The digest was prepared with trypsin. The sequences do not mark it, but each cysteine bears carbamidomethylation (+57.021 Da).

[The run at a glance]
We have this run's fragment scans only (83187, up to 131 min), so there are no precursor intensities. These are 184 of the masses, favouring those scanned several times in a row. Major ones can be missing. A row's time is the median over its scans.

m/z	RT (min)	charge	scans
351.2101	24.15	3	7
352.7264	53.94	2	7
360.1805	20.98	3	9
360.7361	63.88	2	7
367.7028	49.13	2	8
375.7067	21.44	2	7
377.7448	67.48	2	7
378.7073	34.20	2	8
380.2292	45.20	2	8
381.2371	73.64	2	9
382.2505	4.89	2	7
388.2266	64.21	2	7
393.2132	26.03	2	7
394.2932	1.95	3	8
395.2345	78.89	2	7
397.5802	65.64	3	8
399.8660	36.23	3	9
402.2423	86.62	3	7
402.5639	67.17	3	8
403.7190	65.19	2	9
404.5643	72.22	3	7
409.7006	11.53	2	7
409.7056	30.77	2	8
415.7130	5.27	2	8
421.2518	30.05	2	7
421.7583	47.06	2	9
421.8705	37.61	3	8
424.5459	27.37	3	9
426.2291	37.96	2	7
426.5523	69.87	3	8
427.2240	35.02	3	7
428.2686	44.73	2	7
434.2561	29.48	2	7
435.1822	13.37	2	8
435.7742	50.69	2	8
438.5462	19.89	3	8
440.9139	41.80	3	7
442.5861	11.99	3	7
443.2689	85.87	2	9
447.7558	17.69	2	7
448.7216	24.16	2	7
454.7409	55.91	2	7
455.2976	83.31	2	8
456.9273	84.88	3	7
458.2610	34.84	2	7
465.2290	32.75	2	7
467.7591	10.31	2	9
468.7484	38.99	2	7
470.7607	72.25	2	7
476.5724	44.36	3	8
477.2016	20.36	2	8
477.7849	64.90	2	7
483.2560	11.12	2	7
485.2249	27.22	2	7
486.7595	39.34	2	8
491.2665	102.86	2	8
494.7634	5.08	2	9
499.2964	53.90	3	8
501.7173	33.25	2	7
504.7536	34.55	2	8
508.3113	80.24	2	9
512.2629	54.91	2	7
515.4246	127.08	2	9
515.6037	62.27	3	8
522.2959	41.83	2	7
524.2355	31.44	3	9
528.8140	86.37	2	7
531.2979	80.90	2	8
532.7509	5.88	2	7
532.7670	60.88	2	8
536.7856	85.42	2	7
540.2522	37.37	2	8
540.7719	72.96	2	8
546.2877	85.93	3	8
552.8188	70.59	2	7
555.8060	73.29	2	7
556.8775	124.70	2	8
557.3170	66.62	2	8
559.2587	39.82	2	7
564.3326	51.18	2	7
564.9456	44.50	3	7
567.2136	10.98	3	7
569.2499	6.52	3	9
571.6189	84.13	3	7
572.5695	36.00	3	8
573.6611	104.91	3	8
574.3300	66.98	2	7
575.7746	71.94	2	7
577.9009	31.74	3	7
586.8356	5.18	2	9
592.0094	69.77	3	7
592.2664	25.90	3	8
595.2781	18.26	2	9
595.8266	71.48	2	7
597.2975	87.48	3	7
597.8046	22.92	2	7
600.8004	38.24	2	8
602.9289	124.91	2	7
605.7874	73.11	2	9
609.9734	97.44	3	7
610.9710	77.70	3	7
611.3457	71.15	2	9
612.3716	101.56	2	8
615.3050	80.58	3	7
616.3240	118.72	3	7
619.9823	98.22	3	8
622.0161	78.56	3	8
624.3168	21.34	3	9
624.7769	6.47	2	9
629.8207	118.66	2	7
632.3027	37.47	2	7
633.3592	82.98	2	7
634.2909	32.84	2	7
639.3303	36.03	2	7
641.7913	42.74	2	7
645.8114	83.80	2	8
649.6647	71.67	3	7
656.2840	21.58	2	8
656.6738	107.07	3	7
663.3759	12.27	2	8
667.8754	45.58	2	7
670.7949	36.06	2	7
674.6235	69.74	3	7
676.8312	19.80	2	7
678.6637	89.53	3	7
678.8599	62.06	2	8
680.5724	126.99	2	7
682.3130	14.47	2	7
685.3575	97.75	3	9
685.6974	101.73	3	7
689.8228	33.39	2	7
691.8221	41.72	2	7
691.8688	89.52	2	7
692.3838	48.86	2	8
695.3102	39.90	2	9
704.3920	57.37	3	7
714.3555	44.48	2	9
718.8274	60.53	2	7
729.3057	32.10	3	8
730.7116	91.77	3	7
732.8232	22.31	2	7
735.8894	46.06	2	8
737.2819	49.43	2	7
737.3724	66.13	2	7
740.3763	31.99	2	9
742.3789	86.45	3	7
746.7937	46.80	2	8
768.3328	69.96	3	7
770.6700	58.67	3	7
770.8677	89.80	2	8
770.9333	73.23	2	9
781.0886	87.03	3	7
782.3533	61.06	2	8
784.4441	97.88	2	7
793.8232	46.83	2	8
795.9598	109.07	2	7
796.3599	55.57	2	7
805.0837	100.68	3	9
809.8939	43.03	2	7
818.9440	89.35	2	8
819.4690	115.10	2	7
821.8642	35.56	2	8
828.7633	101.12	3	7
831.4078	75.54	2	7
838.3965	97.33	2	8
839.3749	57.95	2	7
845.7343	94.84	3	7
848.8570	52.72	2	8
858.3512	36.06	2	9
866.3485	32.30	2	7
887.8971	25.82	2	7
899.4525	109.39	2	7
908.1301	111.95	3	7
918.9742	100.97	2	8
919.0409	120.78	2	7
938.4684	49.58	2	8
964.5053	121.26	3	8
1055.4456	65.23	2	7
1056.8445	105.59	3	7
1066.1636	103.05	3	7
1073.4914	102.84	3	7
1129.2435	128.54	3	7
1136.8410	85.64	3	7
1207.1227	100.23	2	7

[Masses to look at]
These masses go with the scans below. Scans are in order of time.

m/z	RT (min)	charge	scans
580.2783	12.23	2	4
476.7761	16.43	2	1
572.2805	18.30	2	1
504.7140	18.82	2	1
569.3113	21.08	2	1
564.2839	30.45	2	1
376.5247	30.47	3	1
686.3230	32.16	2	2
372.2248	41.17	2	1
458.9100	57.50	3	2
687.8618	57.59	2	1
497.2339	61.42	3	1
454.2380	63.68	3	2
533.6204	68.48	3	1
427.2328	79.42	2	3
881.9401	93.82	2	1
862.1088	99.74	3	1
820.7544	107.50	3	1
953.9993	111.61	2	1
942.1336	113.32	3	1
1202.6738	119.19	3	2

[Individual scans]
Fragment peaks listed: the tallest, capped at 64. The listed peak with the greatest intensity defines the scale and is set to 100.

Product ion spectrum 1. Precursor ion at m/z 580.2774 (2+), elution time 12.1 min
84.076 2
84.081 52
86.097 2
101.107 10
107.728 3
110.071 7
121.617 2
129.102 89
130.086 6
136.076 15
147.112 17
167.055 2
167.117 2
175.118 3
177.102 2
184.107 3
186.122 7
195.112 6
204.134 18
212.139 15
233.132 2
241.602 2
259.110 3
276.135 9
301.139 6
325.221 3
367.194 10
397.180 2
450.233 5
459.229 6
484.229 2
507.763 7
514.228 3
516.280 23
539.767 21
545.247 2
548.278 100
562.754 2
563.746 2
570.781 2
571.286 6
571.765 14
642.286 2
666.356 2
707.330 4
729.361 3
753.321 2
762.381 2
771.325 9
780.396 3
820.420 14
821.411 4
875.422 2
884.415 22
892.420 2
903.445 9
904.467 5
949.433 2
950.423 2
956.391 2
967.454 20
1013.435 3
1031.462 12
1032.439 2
Top candidate: KM(ox)IEQM(ox)YGK, probability 99%
Matched peaks: 147.112 y1, 204.134 y2, 367.194 y3, 514.228 y4, 642.286 y5, 771.325 y6, 884.415 y7, 276.135 b2, 397.180 b6^2, 1013.435 b8, 129.102 y1-18, 130.086 y1-17, 186.122 y2-18, 450.233 y4-64, 707.330 y6-64, 753.321 y6-18, 967.454 y8-64, 212.139 b2-64, 259.110 b2-17, 325.221 b3-64, 892.420 b7-64, 949.433 b8-64, 101.107 a1, 548.278 prec-64^2, 571.765 prec-17^2, 84.081 Imm-K-17, 86.097 Imm-L/I, 136.076 Imm-Y

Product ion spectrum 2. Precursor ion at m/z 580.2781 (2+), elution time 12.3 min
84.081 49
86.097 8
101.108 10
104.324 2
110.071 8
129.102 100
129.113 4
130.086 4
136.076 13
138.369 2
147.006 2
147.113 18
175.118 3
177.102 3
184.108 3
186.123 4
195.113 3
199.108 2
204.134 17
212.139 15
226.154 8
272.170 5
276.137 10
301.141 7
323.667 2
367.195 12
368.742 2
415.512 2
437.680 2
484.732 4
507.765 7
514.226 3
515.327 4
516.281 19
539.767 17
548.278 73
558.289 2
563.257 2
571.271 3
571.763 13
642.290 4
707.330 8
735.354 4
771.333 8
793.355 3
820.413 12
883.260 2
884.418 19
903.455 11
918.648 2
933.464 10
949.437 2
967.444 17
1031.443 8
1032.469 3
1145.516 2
Same precursor as scan 1 and at about the same time. Recurring here: that scan's b2, y1, y2, y3, y4, y5, y6 and y7.
Top candidate: KM(ox)IEQM(ox)YGK, probability 99%
Matched peaks: 147.113 y1, 204.134 y2, 367.195 y3, 514.226 y4, 642.290 y5, 771.333 y6, 884.418 y7, 1031.443 y8, 276.137 b2, 323.667 b5^2, 793.355 b6, 129.102 y1-18, 130.086 y1-17, 186.123 y2-18, 707.330 y6-64, 820.413 y7-64, 212.139 b2-64, 949.437 b8-64, 101.108 a1, 548.278 prec-64^2, 571.271 prec-18^2, 571.763 prec-17^2, 84.081 Imm-K-17, 86.097 Imm-L/I, 136.076 Imm-Y

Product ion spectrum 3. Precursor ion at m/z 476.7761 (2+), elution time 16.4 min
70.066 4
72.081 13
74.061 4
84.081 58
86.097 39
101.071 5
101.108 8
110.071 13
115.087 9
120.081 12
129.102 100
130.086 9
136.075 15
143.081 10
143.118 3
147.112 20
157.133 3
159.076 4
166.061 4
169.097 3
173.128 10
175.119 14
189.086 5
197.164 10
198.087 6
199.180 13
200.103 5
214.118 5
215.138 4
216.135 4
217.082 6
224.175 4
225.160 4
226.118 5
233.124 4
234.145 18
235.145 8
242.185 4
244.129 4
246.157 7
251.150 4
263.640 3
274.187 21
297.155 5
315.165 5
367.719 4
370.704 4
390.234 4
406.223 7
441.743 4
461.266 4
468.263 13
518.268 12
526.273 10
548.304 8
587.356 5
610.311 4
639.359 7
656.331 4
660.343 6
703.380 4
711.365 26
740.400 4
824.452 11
Top candidate: KLYSAGVSK, probability 99%
Matched peaks: 147.112 y1, 234.145 y2, 390.234 y4, 461.266 y5, 548.304 y6, 711.365 y7, 824.452 y8, 242.185 b2, 129.102 y1-18, 130.086 y1-17, 216.135 y2-18, 224.175 b2-18, 225.160 b2-17, 101.108 a1, 468.263 prec-17^2, 226.118 int GVS-18, 244.129 int GVS, 315.165 int SAGV, 72.081 Imm-V, 84.081 Imm-K-17, 86.097 Imm-L/I, 136.075 Imm-Y

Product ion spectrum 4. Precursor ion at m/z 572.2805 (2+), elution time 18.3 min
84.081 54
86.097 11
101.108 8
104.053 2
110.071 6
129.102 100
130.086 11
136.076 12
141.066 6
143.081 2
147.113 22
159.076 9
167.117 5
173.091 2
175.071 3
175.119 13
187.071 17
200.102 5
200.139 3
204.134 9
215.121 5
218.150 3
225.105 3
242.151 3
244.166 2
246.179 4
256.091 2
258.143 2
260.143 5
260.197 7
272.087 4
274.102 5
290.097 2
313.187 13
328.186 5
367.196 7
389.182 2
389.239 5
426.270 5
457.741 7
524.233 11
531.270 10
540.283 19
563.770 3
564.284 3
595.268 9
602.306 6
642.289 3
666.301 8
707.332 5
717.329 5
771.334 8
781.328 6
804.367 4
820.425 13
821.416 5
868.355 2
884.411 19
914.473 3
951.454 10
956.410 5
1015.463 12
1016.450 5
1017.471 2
Against scan 1, the neutral mass is about 15.99 Da lighter. The peaks in common include that scan's y1, y2, y3, y5, y6 and y7. Shifted by that mass, divided by the ion's charge: scan 1's b2 to 260.143, b6^2 to 389.182.
Top candidate: KMIEQM(ox)YGK, probability 99%
Matched peaks: 147.113 y1, 204.134 y2, 367.196 y3, 642.289 y5, 771.334 y6, 884.411 y7, 1015.463 y8, 260.143 b2, 389.182 b6^2, 129.102 y1-18, 130.086 y1-17, 707.332 y6-64, 951.454 y8-64, 101.108 a1, 540.283 prec-64^2, 563.770 prec-17^2, 84.081 Imm-K-17, 86.097 Imm-L/I, 104.053 Imm-M, 136.076 Imm-Y

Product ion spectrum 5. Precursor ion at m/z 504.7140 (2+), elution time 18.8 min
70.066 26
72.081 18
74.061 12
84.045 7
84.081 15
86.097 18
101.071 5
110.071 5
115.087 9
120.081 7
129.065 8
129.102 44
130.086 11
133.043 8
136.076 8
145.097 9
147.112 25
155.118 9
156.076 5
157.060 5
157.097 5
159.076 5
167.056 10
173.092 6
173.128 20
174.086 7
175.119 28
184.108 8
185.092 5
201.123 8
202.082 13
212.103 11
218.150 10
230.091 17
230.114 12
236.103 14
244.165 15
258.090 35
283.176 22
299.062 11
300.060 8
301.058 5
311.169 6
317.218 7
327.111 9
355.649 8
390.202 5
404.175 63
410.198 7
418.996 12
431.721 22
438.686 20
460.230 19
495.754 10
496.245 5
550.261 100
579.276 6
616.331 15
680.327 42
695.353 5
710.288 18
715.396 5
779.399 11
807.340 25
Top candidate: GGSPCPYDR, probability 90%
Matched peaks: 175.119 y1, 550.261 y4, 710.288 y5, 355.649 y5^2, 807.340 y6, 404.175 y6^2, 202.082 b3, 438.686 y7-18^2, 174.086 a3, 70.066 Imm-P, 133.043 Imm-C(cam), 136.076 Imm-Y

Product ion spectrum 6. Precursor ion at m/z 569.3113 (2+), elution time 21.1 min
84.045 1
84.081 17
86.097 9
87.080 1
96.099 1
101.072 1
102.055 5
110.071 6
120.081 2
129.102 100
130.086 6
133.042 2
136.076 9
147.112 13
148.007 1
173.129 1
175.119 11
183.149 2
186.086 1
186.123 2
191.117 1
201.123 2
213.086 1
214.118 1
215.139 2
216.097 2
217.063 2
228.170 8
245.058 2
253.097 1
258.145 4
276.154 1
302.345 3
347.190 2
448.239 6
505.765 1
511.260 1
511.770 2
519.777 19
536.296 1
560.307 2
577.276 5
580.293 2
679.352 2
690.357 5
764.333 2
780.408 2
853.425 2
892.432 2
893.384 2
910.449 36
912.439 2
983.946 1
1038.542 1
Top candidate: VKGYIETAEK, probability 99%
Matched peaks: 147.112 y1, 276.154 y2, 347.190 y3, 448.239 y4, 577.276 y5, 690.357 y6, 853.425 y7, 910.449 y8, 1038.542 y9, 519.777 y9^2, 228.170 b2, 129.102 y1-18, 130.086 y1-17, 258.145 y2-18, 892.432 y8-18, 511.260 y9-17^2, 560.307 prec-18^2, 186.123 int KG, 84.045 Imm-E-18, 84.081 Imm-K-17, 86.097 Imm-L/I, 102.055 Imm-E, 136.076 Imm-Y

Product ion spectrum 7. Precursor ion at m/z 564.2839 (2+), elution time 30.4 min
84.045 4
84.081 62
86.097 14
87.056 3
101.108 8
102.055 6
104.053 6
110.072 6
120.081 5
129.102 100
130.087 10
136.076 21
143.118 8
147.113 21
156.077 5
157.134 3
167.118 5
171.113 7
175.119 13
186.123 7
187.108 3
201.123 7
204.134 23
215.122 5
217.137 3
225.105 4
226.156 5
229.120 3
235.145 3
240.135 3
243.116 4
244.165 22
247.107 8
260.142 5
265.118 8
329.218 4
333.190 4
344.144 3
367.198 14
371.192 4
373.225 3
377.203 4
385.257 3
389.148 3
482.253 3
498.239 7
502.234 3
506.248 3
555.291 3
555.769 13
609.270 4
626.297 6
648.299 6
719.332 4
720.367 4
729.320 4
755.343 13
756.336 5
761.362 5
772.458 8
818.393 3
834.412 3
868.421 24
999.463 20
Relative to scan 4, the neutral mass is about 15.99 Da lighter. Recurring here: scan 4's b2, y1, y2 and y3. Moved by the same mass: that scan's y5 to 626.297, y6 to 755.343, y7 to 868.421, y8 to 999.463.
Top candidate: KMIEQMYGK, probability 99%
Matched peaks: 147.113 y1, 204.134 y2, 367.198 y3, 498.239 y4, 626.297 y5, 755.343 y6, 868.421 y7, 999.463 y8, 260.142 b2, 373.225 b3, 761.362 b6, 129.102 y1-18, 130.087 y1-17, 186.123 y2-18, 187.108 y2-17, 609.270 y5-17, 243.116 b2-17, 101.108 a1, 555.769 prec-17^2, 371.192 int IEQ, 389.148 int EQM, 502.234 int MIEQ, 84.045 Imm-E-18, 84.081 Imm-K-17, 86.097 Imm-L/I, 102.055 Imm-E, 104.053 Imm-M, 136.076 Imm-Y

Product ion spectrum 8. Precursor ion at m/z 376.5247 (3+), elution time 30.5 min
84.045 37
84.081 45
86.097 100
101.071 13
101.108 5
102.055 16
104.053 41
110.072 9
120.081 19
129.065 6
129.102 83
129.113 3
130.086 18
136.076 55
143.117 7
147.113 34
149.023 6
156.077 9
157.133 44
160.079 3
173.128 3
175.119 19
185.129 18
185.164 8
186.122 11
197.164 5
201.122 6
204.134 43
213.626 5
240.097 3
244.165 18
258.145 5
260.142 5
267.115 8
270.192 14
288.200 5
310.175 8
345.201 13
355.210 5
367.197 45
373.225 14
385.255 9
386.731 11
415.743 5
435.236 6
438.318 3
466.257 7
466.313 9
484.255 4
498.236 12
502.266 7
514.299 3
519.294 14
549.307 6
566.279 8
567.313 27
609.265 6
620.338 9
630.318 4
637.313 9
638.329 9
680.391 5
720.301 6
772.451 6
The same neutral mass as scan 7, in a different charge state and at about the same time. Recurring here: scan 7's b2, b3, y1, y2, y3 and y4.
Top candidate: KMIEQMYGK, probability 99%
Matched peaks: 147.113 y1, 204.134 y2, 367.197 y3, 498.236 y4, 260.142 b2, 373.225 b3, 502.266 b4, 630.318 b5, 129.102 y1-18, 130.086 y1-17, 186.122 y2-18, 609.265 y5-17, 355.210 b3-18, 484.255 b4-18, 101.108 a1, 84.045 Imm-E-18, 84.081 Imm-K-17, 86.097 Imm-L/I, 101.071 Imm-Q, 102.055 Imm-E, 104.053 Imm-M, 136.076 Imm-Y

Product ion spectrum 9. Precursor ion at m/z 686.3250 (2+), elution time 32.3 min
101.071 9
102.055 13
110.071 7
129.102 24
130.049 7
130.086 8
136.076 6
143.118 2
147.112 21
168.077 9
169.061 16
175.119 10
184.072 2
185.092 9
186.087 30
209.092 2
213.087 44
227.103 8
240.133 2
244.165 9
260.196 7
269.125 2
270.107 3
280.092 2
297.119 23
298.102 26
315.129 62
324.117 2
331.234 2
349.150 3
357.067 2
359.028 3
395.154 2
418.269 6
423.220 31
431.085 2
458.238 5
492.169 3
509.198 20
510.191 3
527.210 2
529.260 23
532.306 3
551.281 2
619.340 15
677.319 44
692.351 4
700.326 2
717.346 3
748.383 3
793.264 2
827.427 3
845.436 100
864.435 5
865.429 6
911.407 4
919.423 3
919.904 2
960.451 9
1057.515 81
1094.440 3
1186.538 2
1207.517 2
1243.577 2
Top candidate: QGEPDPESNSALK, probability 99%
Matched peaks: 147.112 y1, 260.196 y2, 331.234 y3, 418.269 y4, 532.306 y5, 619.340 y6, 748.383 y7, 845.436 y8, 423.220 y8^2, 960.451 y9, 1057.515 y10, 529.260 y10^2, 1243.577 y12, 186.087 b2, 315.129 b3, 527.210 b5, 129.102 y1-18, 130.086 y1-17, 827.427 y8-18, 168.077 b2-18, 169.061 b2-17, 297.119 b3-18, 298.102 b3-17, 395.154 b4-17, 509.198 b5-18, 1094.440 b11-18, 1207.517 b12-18, 101.071 a1, 677.319 prec-18^2, 185.092 int PD-28, 209.092 int EP-18, 213.087 int PD, 227.103 int EP, 102.055 Imm-E

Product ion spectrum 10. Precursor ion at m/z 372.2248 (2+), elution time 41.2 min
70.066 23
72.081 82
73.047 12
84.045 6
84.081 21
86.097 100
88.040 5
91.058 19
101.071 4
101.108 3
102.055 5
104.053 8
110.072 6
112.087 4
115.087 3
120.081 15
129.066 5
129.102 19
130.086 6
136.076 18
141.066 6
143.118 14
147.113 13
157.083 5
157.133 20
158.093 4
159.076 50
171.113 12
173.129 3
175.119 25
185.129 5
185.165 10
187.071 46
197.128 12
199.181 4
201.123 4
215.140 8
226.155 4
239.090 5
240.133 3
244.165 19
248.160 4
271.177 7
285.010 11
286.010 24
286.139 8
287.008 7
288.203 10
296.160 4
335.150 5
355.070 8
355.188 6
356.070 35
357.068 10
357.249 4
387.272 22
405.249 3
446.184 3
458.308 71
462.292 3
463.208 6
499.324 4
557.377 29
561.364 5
Top candidate: DAVAVIR, probability 75%; or none of these, probability 25%
Matched peaks: 175.119 y1, 288.203 y2, 387.272 y3, 458.308 y4, 557.377 y5, 187.071 b2, 286.139 b3, 158.093 y1-17, 271.177 y2-17, 88.040 a1, 159.076 a2, 143.118 int AV-28, 171.113 int AV, 72.081 Imm-V, 86.097 Imm-L/I, 112.087 Imm-R-17

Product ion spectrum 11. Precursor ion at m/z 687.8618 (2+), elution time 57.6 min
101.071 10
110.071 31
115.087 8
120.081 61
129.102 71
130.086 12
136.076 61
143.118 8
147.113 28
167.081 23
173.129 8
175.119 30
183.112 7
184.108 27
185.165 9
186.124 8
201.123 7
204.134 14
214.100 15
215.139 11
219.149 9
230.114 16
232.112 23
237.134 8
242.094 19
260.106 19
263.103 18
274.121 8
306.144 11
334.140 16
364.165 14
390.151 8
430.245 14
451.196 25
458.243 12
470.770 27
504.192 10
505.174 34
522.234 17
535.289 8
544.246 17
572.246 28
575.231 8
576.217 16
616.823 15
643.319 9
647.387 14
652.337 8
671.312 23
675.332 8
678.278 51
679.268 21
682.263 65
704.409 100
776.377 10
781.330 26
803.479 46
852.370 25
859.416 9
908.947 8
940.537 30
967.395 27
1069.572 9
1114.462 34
Top candidate: unidentified

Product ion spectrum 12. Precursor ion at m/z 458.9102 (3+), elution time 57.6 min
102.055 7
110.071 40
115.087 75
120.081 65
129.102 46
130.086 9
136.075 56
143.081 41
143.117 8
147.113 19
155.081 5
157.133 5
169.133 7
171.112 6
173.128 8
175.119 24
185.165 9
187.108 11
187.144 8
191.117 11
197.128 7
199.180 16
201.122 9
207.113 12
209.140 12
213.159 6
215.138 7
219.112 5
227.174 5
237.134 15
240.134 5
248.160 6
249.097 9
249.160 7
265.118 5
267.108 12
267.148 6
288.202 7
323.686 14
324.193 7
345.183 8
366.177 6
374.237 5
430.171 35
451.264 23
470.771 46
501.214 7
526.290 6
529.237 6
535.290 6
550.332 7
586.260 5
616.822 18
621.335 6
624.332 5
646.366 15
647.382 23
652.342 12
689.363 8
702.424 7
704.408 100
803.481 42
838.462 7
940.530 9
Top candidate: unknown

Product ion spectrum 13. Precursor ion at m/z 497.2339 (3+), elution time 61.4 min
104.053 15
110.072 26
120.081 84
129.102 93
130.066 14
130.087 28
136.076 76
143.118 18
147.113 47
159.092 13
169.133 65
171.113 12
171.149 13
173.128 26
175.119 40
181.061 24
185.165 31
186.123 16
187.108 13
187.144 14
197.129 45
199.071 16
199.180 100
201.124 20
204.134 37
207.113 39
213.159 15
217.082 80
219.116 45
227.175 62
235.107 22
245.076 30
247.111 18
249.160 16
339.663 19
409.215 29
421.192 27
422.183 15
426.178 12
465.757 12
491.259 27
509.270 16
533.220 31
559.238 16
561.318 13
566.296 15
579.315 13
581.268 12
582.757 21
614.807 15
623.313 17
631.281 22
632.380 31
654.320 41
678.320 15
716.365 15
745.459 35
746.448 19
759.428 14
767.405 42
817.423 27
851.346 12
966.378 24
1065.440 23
Top candidate: DENNSITHDFIGK, probability 99%
Matched peaks: 147.113 y1, 204.134 y2, 579.315 y5, 716.365 y6, 817.423 y7, 409.215 y7^2, 465.757 y8^2, 509.270 y9^2, 566.296 y10^2, 623.313 y11^2, 245.076 b2, 129.102 y1-18, 130.087 y1-17, 186.123 y2-18, 187.108 y2-17, 614.807 y11-17^2, 217.082 a2, 110.072 Imm-H, 120.081 Imm-F

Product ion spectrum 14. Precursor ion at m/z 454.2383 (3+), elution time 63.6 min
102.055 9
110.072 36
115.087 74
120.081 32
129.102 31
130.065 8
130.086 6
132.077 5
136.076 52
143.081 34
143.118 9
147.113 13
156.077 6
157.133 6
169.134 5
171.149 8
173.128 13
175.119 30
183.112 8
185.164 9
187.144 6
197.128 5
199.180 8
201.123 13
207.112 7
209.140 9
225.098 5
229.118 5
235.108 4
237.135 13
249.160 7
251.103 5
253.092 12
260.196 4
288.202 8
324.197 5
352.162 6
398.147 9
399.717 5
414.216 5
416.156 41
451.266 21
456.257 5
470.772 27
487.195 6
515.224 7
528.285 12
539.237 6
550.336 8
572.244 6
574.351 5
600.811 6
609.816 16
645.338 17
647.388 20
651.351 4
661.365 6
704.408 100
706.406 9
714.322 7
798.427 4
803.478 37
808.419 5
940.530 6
Top candidate: AAYDHVGPVYLR, probability 99%
Matched peaks: 175.119 y1, 288.202 y2, 451.266 y3, 550.336 y4, 647.388 y5, 324.197 y5^2, 704.408 y6, 803.478 y7, 940.530 y8, 470.772 y8^2, 528.285 y9^2, 609.816 y10^2, 645.338 y11^2, 143.081 b2, 714.322 b7, 600.811 y10-18^2, 115.087 a2, 169.134 int PV-28, 197.128 int PV, 207.112 int AY-28, 209.140 int HV-28, 225.098 int DH-28, 235.108 int AY, 237.135 int HV, 253.092 int DH, 352.162 int DHV, 416.156 int YDH, 487.195 int AYDH, 515.224 int YDHV, 110.072 Imm-H, 136.076 Imm-Y

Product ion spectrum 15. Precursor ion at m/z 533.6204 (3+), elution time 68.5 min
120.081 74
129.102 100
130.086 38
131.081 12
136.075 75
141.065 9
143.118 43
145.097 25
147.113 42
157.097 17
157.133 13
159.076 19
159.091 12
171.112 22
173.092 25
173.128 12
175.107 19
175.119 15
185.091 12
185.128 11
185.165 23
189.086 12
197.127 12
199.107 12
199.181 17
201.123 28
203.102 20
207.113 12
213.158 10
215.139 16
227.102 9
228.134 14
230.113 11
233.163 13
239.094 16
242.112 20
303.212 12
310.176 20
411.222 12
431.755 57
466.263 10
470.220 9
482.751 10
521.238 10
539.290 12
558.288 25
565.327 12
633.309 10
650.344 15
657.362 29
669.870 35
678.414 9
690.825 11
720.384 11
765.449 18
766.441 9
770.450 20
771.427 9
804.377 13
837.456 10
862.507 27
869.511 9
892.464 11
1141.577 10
Top candidate: GTTPEDKVIVFTYK with an M+1 precursor, probability 99%
Matched peaks: 147.113 y1, 310.176 y2, 411.222 y3, 558.288 y4, 657.362 y5, 770.450 y6, 869.511 y7, 669.870 y11^2, 720.384 y12^2, 159.076 b2, 129.102 y1-18, 130.086 y1-17, 141.065 b2-18, 242.112 b3-18, 131.081 a2, 470.220 int PEDK, 120.081 Imm-F, 136.075 Imm-Y

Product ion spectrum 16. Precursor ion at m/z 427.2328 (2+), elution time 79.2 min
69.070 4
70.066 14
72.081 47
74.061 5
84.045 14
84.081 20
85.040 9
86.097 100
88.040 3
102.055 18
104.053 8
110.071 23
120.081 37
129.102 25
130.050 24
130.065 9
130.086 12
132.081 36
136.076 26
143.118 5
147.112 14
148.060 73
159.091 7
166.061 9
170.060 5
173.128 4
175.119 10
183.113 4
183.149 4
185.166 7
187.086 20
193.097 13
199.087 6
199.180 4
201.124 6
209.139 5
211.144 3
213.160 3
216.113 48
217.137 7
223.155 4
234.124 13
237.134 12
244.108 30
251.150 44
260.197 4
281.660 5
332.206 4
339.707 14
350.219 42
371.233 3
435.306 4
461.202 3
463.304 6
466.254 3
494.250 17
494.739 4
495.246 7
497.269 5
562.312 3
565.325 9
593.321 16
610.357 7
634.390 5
Top candidate: GWIHVIE, probability 98%
Matched peaks: 148.060 y1, 497.269 y4, 610.357 y5, 244.108 b2, 494.250 b4, 593.321 b5, 130.050 y1-18, 216.113 a2, 466.254 a4, 565.325 a5, 185.166 int VI-28, 209.139 int HV-28, 213.160 int VI, 223.155 int IH-28, 237.134 int HV, 251.150 int IH, 350.219 int IHV, 463.304 int IHVI, 72.081 Imm-V, 84.045 Imm-E-18, 86.097 Imm-L/I, 102.055 Imm-E, 110.071 Imm-H, 159.091 Imm-W

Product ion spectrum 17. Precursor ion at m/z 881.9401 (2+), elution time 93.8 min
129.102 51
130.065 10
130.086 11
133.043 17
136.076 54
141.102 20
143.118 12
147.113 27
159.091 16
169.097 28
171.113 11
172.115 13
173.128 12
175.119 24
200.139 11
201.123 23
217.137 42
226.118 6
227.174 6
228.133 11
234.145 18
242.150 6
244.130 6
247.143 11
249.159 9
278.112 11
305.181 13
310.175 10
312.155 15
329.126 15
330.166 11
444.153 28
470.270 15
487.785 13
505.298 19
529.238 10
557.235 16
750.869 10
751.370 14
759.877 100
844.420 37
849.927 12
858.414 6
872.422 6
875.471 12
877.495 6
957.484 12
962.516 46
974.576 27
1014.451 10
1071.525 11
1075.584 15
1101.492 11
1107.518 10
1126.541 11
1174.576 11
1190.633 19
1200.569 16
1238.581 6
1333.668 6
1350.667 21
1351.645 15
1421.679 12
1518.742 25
Top candidate: MIPACDLSEQISLASK, probability 99%
Matched peaks: 147.113 y1, 234.145 y2, 305.181 y3, 505.298 y5, 875.471 y8, 962.516 y9, 1075.584 y10, 1190.633 y11, 1350.667 y12, 1421.679 y13, 1518.742 y14, 759.877 y14^2, 129.102 y1-18, 130.086 y1-17, 750.869 y14-18^2, 751.370 y14-17^2, 217.137 a2, 312.155 int LSE-18, 329.126 int PAC, 330.166 int LSE, 444.153 int PACD, 557.235 int PACDL, 133.043 Imm-C(cam)

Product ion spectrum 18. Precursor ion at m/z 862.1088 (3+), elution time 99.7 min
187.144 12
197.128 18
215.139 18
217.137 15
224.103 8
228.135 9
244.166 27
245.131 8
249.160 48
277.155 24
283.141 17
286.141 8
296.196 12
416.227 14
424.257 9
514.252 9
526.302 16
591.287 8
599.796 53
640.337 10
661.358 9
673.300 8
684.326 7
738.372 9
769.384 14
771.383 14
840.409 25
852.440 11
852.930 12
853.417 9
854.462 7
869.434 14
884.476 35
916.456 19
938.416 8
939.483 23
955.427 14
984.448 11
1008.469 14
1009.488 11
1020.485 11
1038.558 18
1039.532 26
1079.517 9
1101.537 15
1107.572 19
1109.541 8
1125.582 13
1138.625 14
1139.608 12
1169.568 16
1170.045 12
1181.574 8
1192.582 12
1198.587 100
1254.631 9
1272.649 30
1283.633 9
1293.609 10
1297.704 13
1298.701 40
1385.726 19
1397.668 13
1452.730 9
Top candidate: AEELAKEIPGSFIPGQFENPANPK with an M+1 precursor, probability 99%
Matched peaks: 244.166 y2, 526.302 y5, 640.337 y6, 769.384 y7, 916.456 y8, 1101.537 y10, 1198.587 y11, 599.796 y11^2, 514.252 b5, 771.383 b7, 884.476 b8, 1038.558 b10, 1125.582 b11, 1272.649 b12, 1385.726 b13, 1181.574 y11-17, 591.287 y11-17^2, 1107.572 b11-18, 1254.631 b12-18, 283.141 int PGQ

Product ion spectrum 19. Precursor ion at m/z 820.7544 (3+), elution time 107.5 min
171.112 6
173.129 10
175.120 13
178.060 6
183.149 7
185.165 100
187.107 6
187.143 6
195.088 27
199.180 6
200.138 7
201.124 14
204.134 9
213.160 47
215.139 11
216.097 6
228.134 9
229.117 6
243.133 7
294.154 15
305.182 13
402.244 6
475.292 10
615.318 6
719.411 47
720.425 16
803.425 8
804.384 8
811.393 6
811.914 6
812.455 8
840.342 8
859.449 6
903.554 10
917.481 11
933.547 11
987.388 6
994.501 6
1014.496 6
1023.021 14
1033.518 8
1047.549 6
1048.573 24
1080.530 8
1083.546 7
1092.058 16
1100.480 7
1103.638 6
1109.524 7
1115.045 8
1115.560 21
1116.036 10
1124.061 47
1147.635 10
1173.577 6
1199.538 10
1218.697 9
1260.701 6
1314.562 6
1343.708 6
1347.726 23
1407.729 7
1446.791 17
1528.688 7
Top candidate: IVSDGTDNHLM(ox)LVDLTPFGLTGK with an M+1 precursor, probability 95%
Matched peaks: 204.134 y2, 305.182 y3, 475.292 y5, 719.411 y7, 933.547 y9, 1048.573 y10, 1147.635 y11, 1260.701 y12, 1407.729 y13, 994.501 y18^2, 1023.021 y19^2, 1080.530 y20^2, 1124.061 y21^2, 1173.577 y22^2, 213.160 b2, 1199.538 b11, 187.107 y2-17, 201.124 y4-17^2, 803.425 y8-17, 1014.496 y19-17^2, 1092.058 y21-64^2, 1115.045 y21-18^2, 1115.560 y21-17^2, 811.393 b15-18^2, 185.165 a2, 171.112 int GL, 187.143 int LT-28, 215.139 int LT, 229.117 int DL

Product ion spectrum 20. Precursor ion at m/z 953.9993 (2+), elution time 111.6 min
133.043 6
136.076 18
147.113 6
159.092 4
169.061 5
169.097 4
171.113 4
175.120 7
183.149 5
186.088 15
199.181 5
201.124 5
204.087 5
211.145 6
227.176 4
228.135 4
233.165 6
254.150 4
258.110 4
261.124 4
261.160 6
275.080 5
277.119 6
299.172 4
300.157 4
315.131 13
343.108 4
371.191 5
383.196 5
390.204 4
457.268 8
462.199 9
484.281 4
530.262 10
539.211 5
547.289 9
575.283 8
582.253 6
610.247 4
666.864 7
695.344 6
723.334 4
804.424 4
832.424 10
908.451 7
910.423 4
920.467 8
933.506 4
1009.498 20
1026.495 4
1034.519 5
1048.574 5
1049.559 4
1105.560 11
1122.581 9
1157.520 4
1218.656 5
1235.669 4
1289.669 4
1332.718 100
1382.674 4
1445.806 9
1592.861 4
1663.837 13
Top candidate: GQEFLPLITSEEQLFR, probability 99%
Matched peaks: 175.120 y1, 908.451 y7, 1009.498 y8, 1122.581 y9, 1235.669 y10, 1332.718 y11, 666.864 y11^2, 1445.806 y12, 1592.861 y13, 186.088 b2, 315.131 b3, 462.199 b4, 575.283 b5, 1105.560 y9-17, 169.061 b2-17, 547.289 a5, 183.149 int LP-28, 199.181 int LI-28, 211.145 int LP, 227.176 int LI, 233.165 int FL-28, 258.110 int QE, 261.160 int FL, 277.119 int EF, 371.191 int EQL, 390.204 int EFL

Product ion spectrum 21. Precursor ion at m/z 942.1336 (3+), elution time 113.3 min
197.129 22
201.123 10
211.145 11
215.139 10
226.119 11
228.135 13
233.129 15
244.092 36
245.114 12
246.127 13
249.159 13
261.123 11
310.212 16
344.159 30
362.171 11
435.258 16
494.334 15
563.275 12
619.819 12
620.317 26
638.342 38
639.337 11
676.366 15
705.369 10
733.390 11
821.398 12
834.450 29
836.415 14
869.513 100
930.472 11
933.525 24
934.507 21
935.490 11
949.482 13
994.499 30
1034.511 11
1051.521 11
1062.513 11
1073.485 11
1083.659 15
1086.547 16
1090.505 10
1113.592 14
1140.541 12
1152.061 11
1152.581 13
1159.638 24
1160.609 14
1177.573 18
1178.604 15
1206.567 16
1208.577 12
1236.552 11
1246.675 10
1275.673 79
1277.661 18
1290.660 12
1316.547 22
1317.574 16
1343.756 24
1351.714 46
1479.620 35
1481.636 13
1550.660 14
Top candidate: DQVDDIMHTFNYPYTIPQALLAEK with an M+2 precursor, probability 60%; or none of these, probability 40%
Matched peaks: 869.513 y8, 435.258 y8^2, 1343.756 y12, 244.092 b2, 1316.547 b11, 1479.620 b12, 344.159 int PYT-18, 362.171 int PYT

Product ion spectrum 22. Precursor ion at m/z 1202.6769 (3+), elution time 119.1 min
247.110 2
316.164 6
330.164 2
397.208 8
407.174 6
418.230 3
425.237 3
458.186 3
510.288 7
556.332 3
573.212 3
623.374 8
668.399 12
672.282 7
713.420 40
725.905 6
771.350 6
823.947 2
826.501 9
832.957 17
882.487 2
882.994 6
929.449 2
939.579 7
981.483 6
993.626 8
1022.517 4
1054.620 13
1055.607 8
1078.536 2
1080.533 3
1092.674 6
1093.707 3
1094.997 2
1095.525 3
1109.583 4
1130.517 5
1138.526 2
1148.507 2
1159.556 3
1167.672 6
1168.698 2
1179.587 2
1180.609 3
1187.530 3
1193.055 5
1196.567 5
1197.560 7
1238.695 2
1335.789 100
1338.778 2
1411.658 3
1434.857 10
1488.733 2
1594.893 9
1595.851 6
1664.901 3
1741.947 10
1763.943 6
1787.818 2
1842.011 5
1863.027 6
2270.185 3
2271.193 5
Top candidate: LVETLKPLVVNDEVDVVFCVPAIDIIPVVEAAK with an M+2 precursor, probability 90%
Matched peaks: 418.230 y4, 713.420 y7, 826.501 y8, 939.579 y9, 1054.620 y10, 1335.789 y13, 668.399 y13^2, 1434.857 y14, 1594.893 y15, 1741.947 y16, 556.332 b5, 993.626 b9, 725.905 b13^2, 1664.901 b15, 832.957 b15^2, 882.487 b16^2, 1863.027 b17, 425.237 b4-18, 823.947 b15-18^2, 330.164 int VET, 397.208 int PAID, 407.174 int VFC, 458.186 int VNDE, 510.288 int PAIDI, 623.374 int PAIDII, 882.994 b16^2 M+1

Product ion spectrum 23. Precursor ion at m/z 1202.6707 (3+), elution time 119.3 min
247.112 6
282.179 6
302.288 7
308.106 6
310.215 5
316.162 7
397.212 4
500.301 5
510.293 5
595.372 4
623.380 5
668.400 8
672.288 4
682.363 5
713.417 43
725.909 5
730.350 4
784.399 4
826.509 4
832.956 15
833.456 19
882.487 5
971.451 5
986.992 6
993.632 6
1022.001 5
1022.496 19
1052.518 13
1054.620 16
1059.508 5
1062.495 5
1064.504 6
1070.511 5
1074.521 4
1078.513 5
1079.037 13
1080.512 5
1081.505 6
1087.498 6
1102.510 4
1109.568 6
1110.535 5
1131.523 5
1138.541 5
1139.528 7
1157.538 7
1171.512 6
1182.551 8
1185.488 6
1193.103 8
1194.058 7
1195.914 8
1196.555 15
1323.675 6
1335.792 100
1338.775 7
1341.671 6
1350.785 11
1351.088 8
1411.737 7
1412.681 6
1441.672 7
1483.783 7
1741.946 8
Top candidate: LVETLKPLVVNDEVDVVFCVPAIDIIPVVEAAK with an M+2 precursor, probability 90%
Matched peaks: 713.417 y7, 826.509 y8, 1054.620 y10, 1335.792 y13, 668.400 y13^2, 1741.946 y16, 993.632 b9, 725.909 b13^2, 832.956 b15^2, 882.487 b16^2, 595.372 b11-17^2, 282.179 int PAI, 510.293 int PAIDI, 833.456 b15^2 M+1

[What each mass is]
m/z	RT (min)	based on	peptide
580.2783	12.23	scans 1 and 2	KM(ox)IEQM(ox)YGK
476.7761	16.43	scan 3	KLYSAGVSK
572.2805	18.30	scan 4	KMIEQM(ox)YGK
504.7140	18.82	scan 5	GGSPCPYDR
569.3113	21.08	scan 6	VKGYIETAEK
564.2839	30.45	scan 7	KMIEQMYGK
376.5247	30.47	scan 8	KMIEQMYGK
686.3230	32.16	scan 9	QGEPDPESNSALK
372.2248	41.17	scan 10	DAVAVIR (uncertain)
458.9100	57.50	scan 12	unassigned
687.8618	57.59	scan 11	unassigned
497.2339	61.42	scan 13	DENNSITHDFIGK
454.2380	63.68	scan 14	AAYDHVGPVYLR
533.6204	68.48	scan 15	GTTPEDKVIVFTYK with an M+1 precursor
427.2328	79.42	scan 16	GWIHVIE
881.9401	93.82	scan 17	MIPACDLSEQISLASK
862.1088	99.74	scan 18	AEELAKEIPGSFIPGQFENPANPK with an M+1 precursor
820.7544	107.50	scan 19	IVSDGTDNHLM(ox)LVDLTPFGLTGK with an M+1 precursor
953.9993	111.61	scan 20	GQEFLPLITSEEQLFR
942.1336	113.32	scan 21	DQVDDIMHTFNYPYTIPQALLAEK with an M+2 precursor (uncertain)
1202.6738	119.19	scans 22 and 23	LVETLKPLVVNDEVDVVFCVPAIDIIPVVEAAK with an M+2 precursor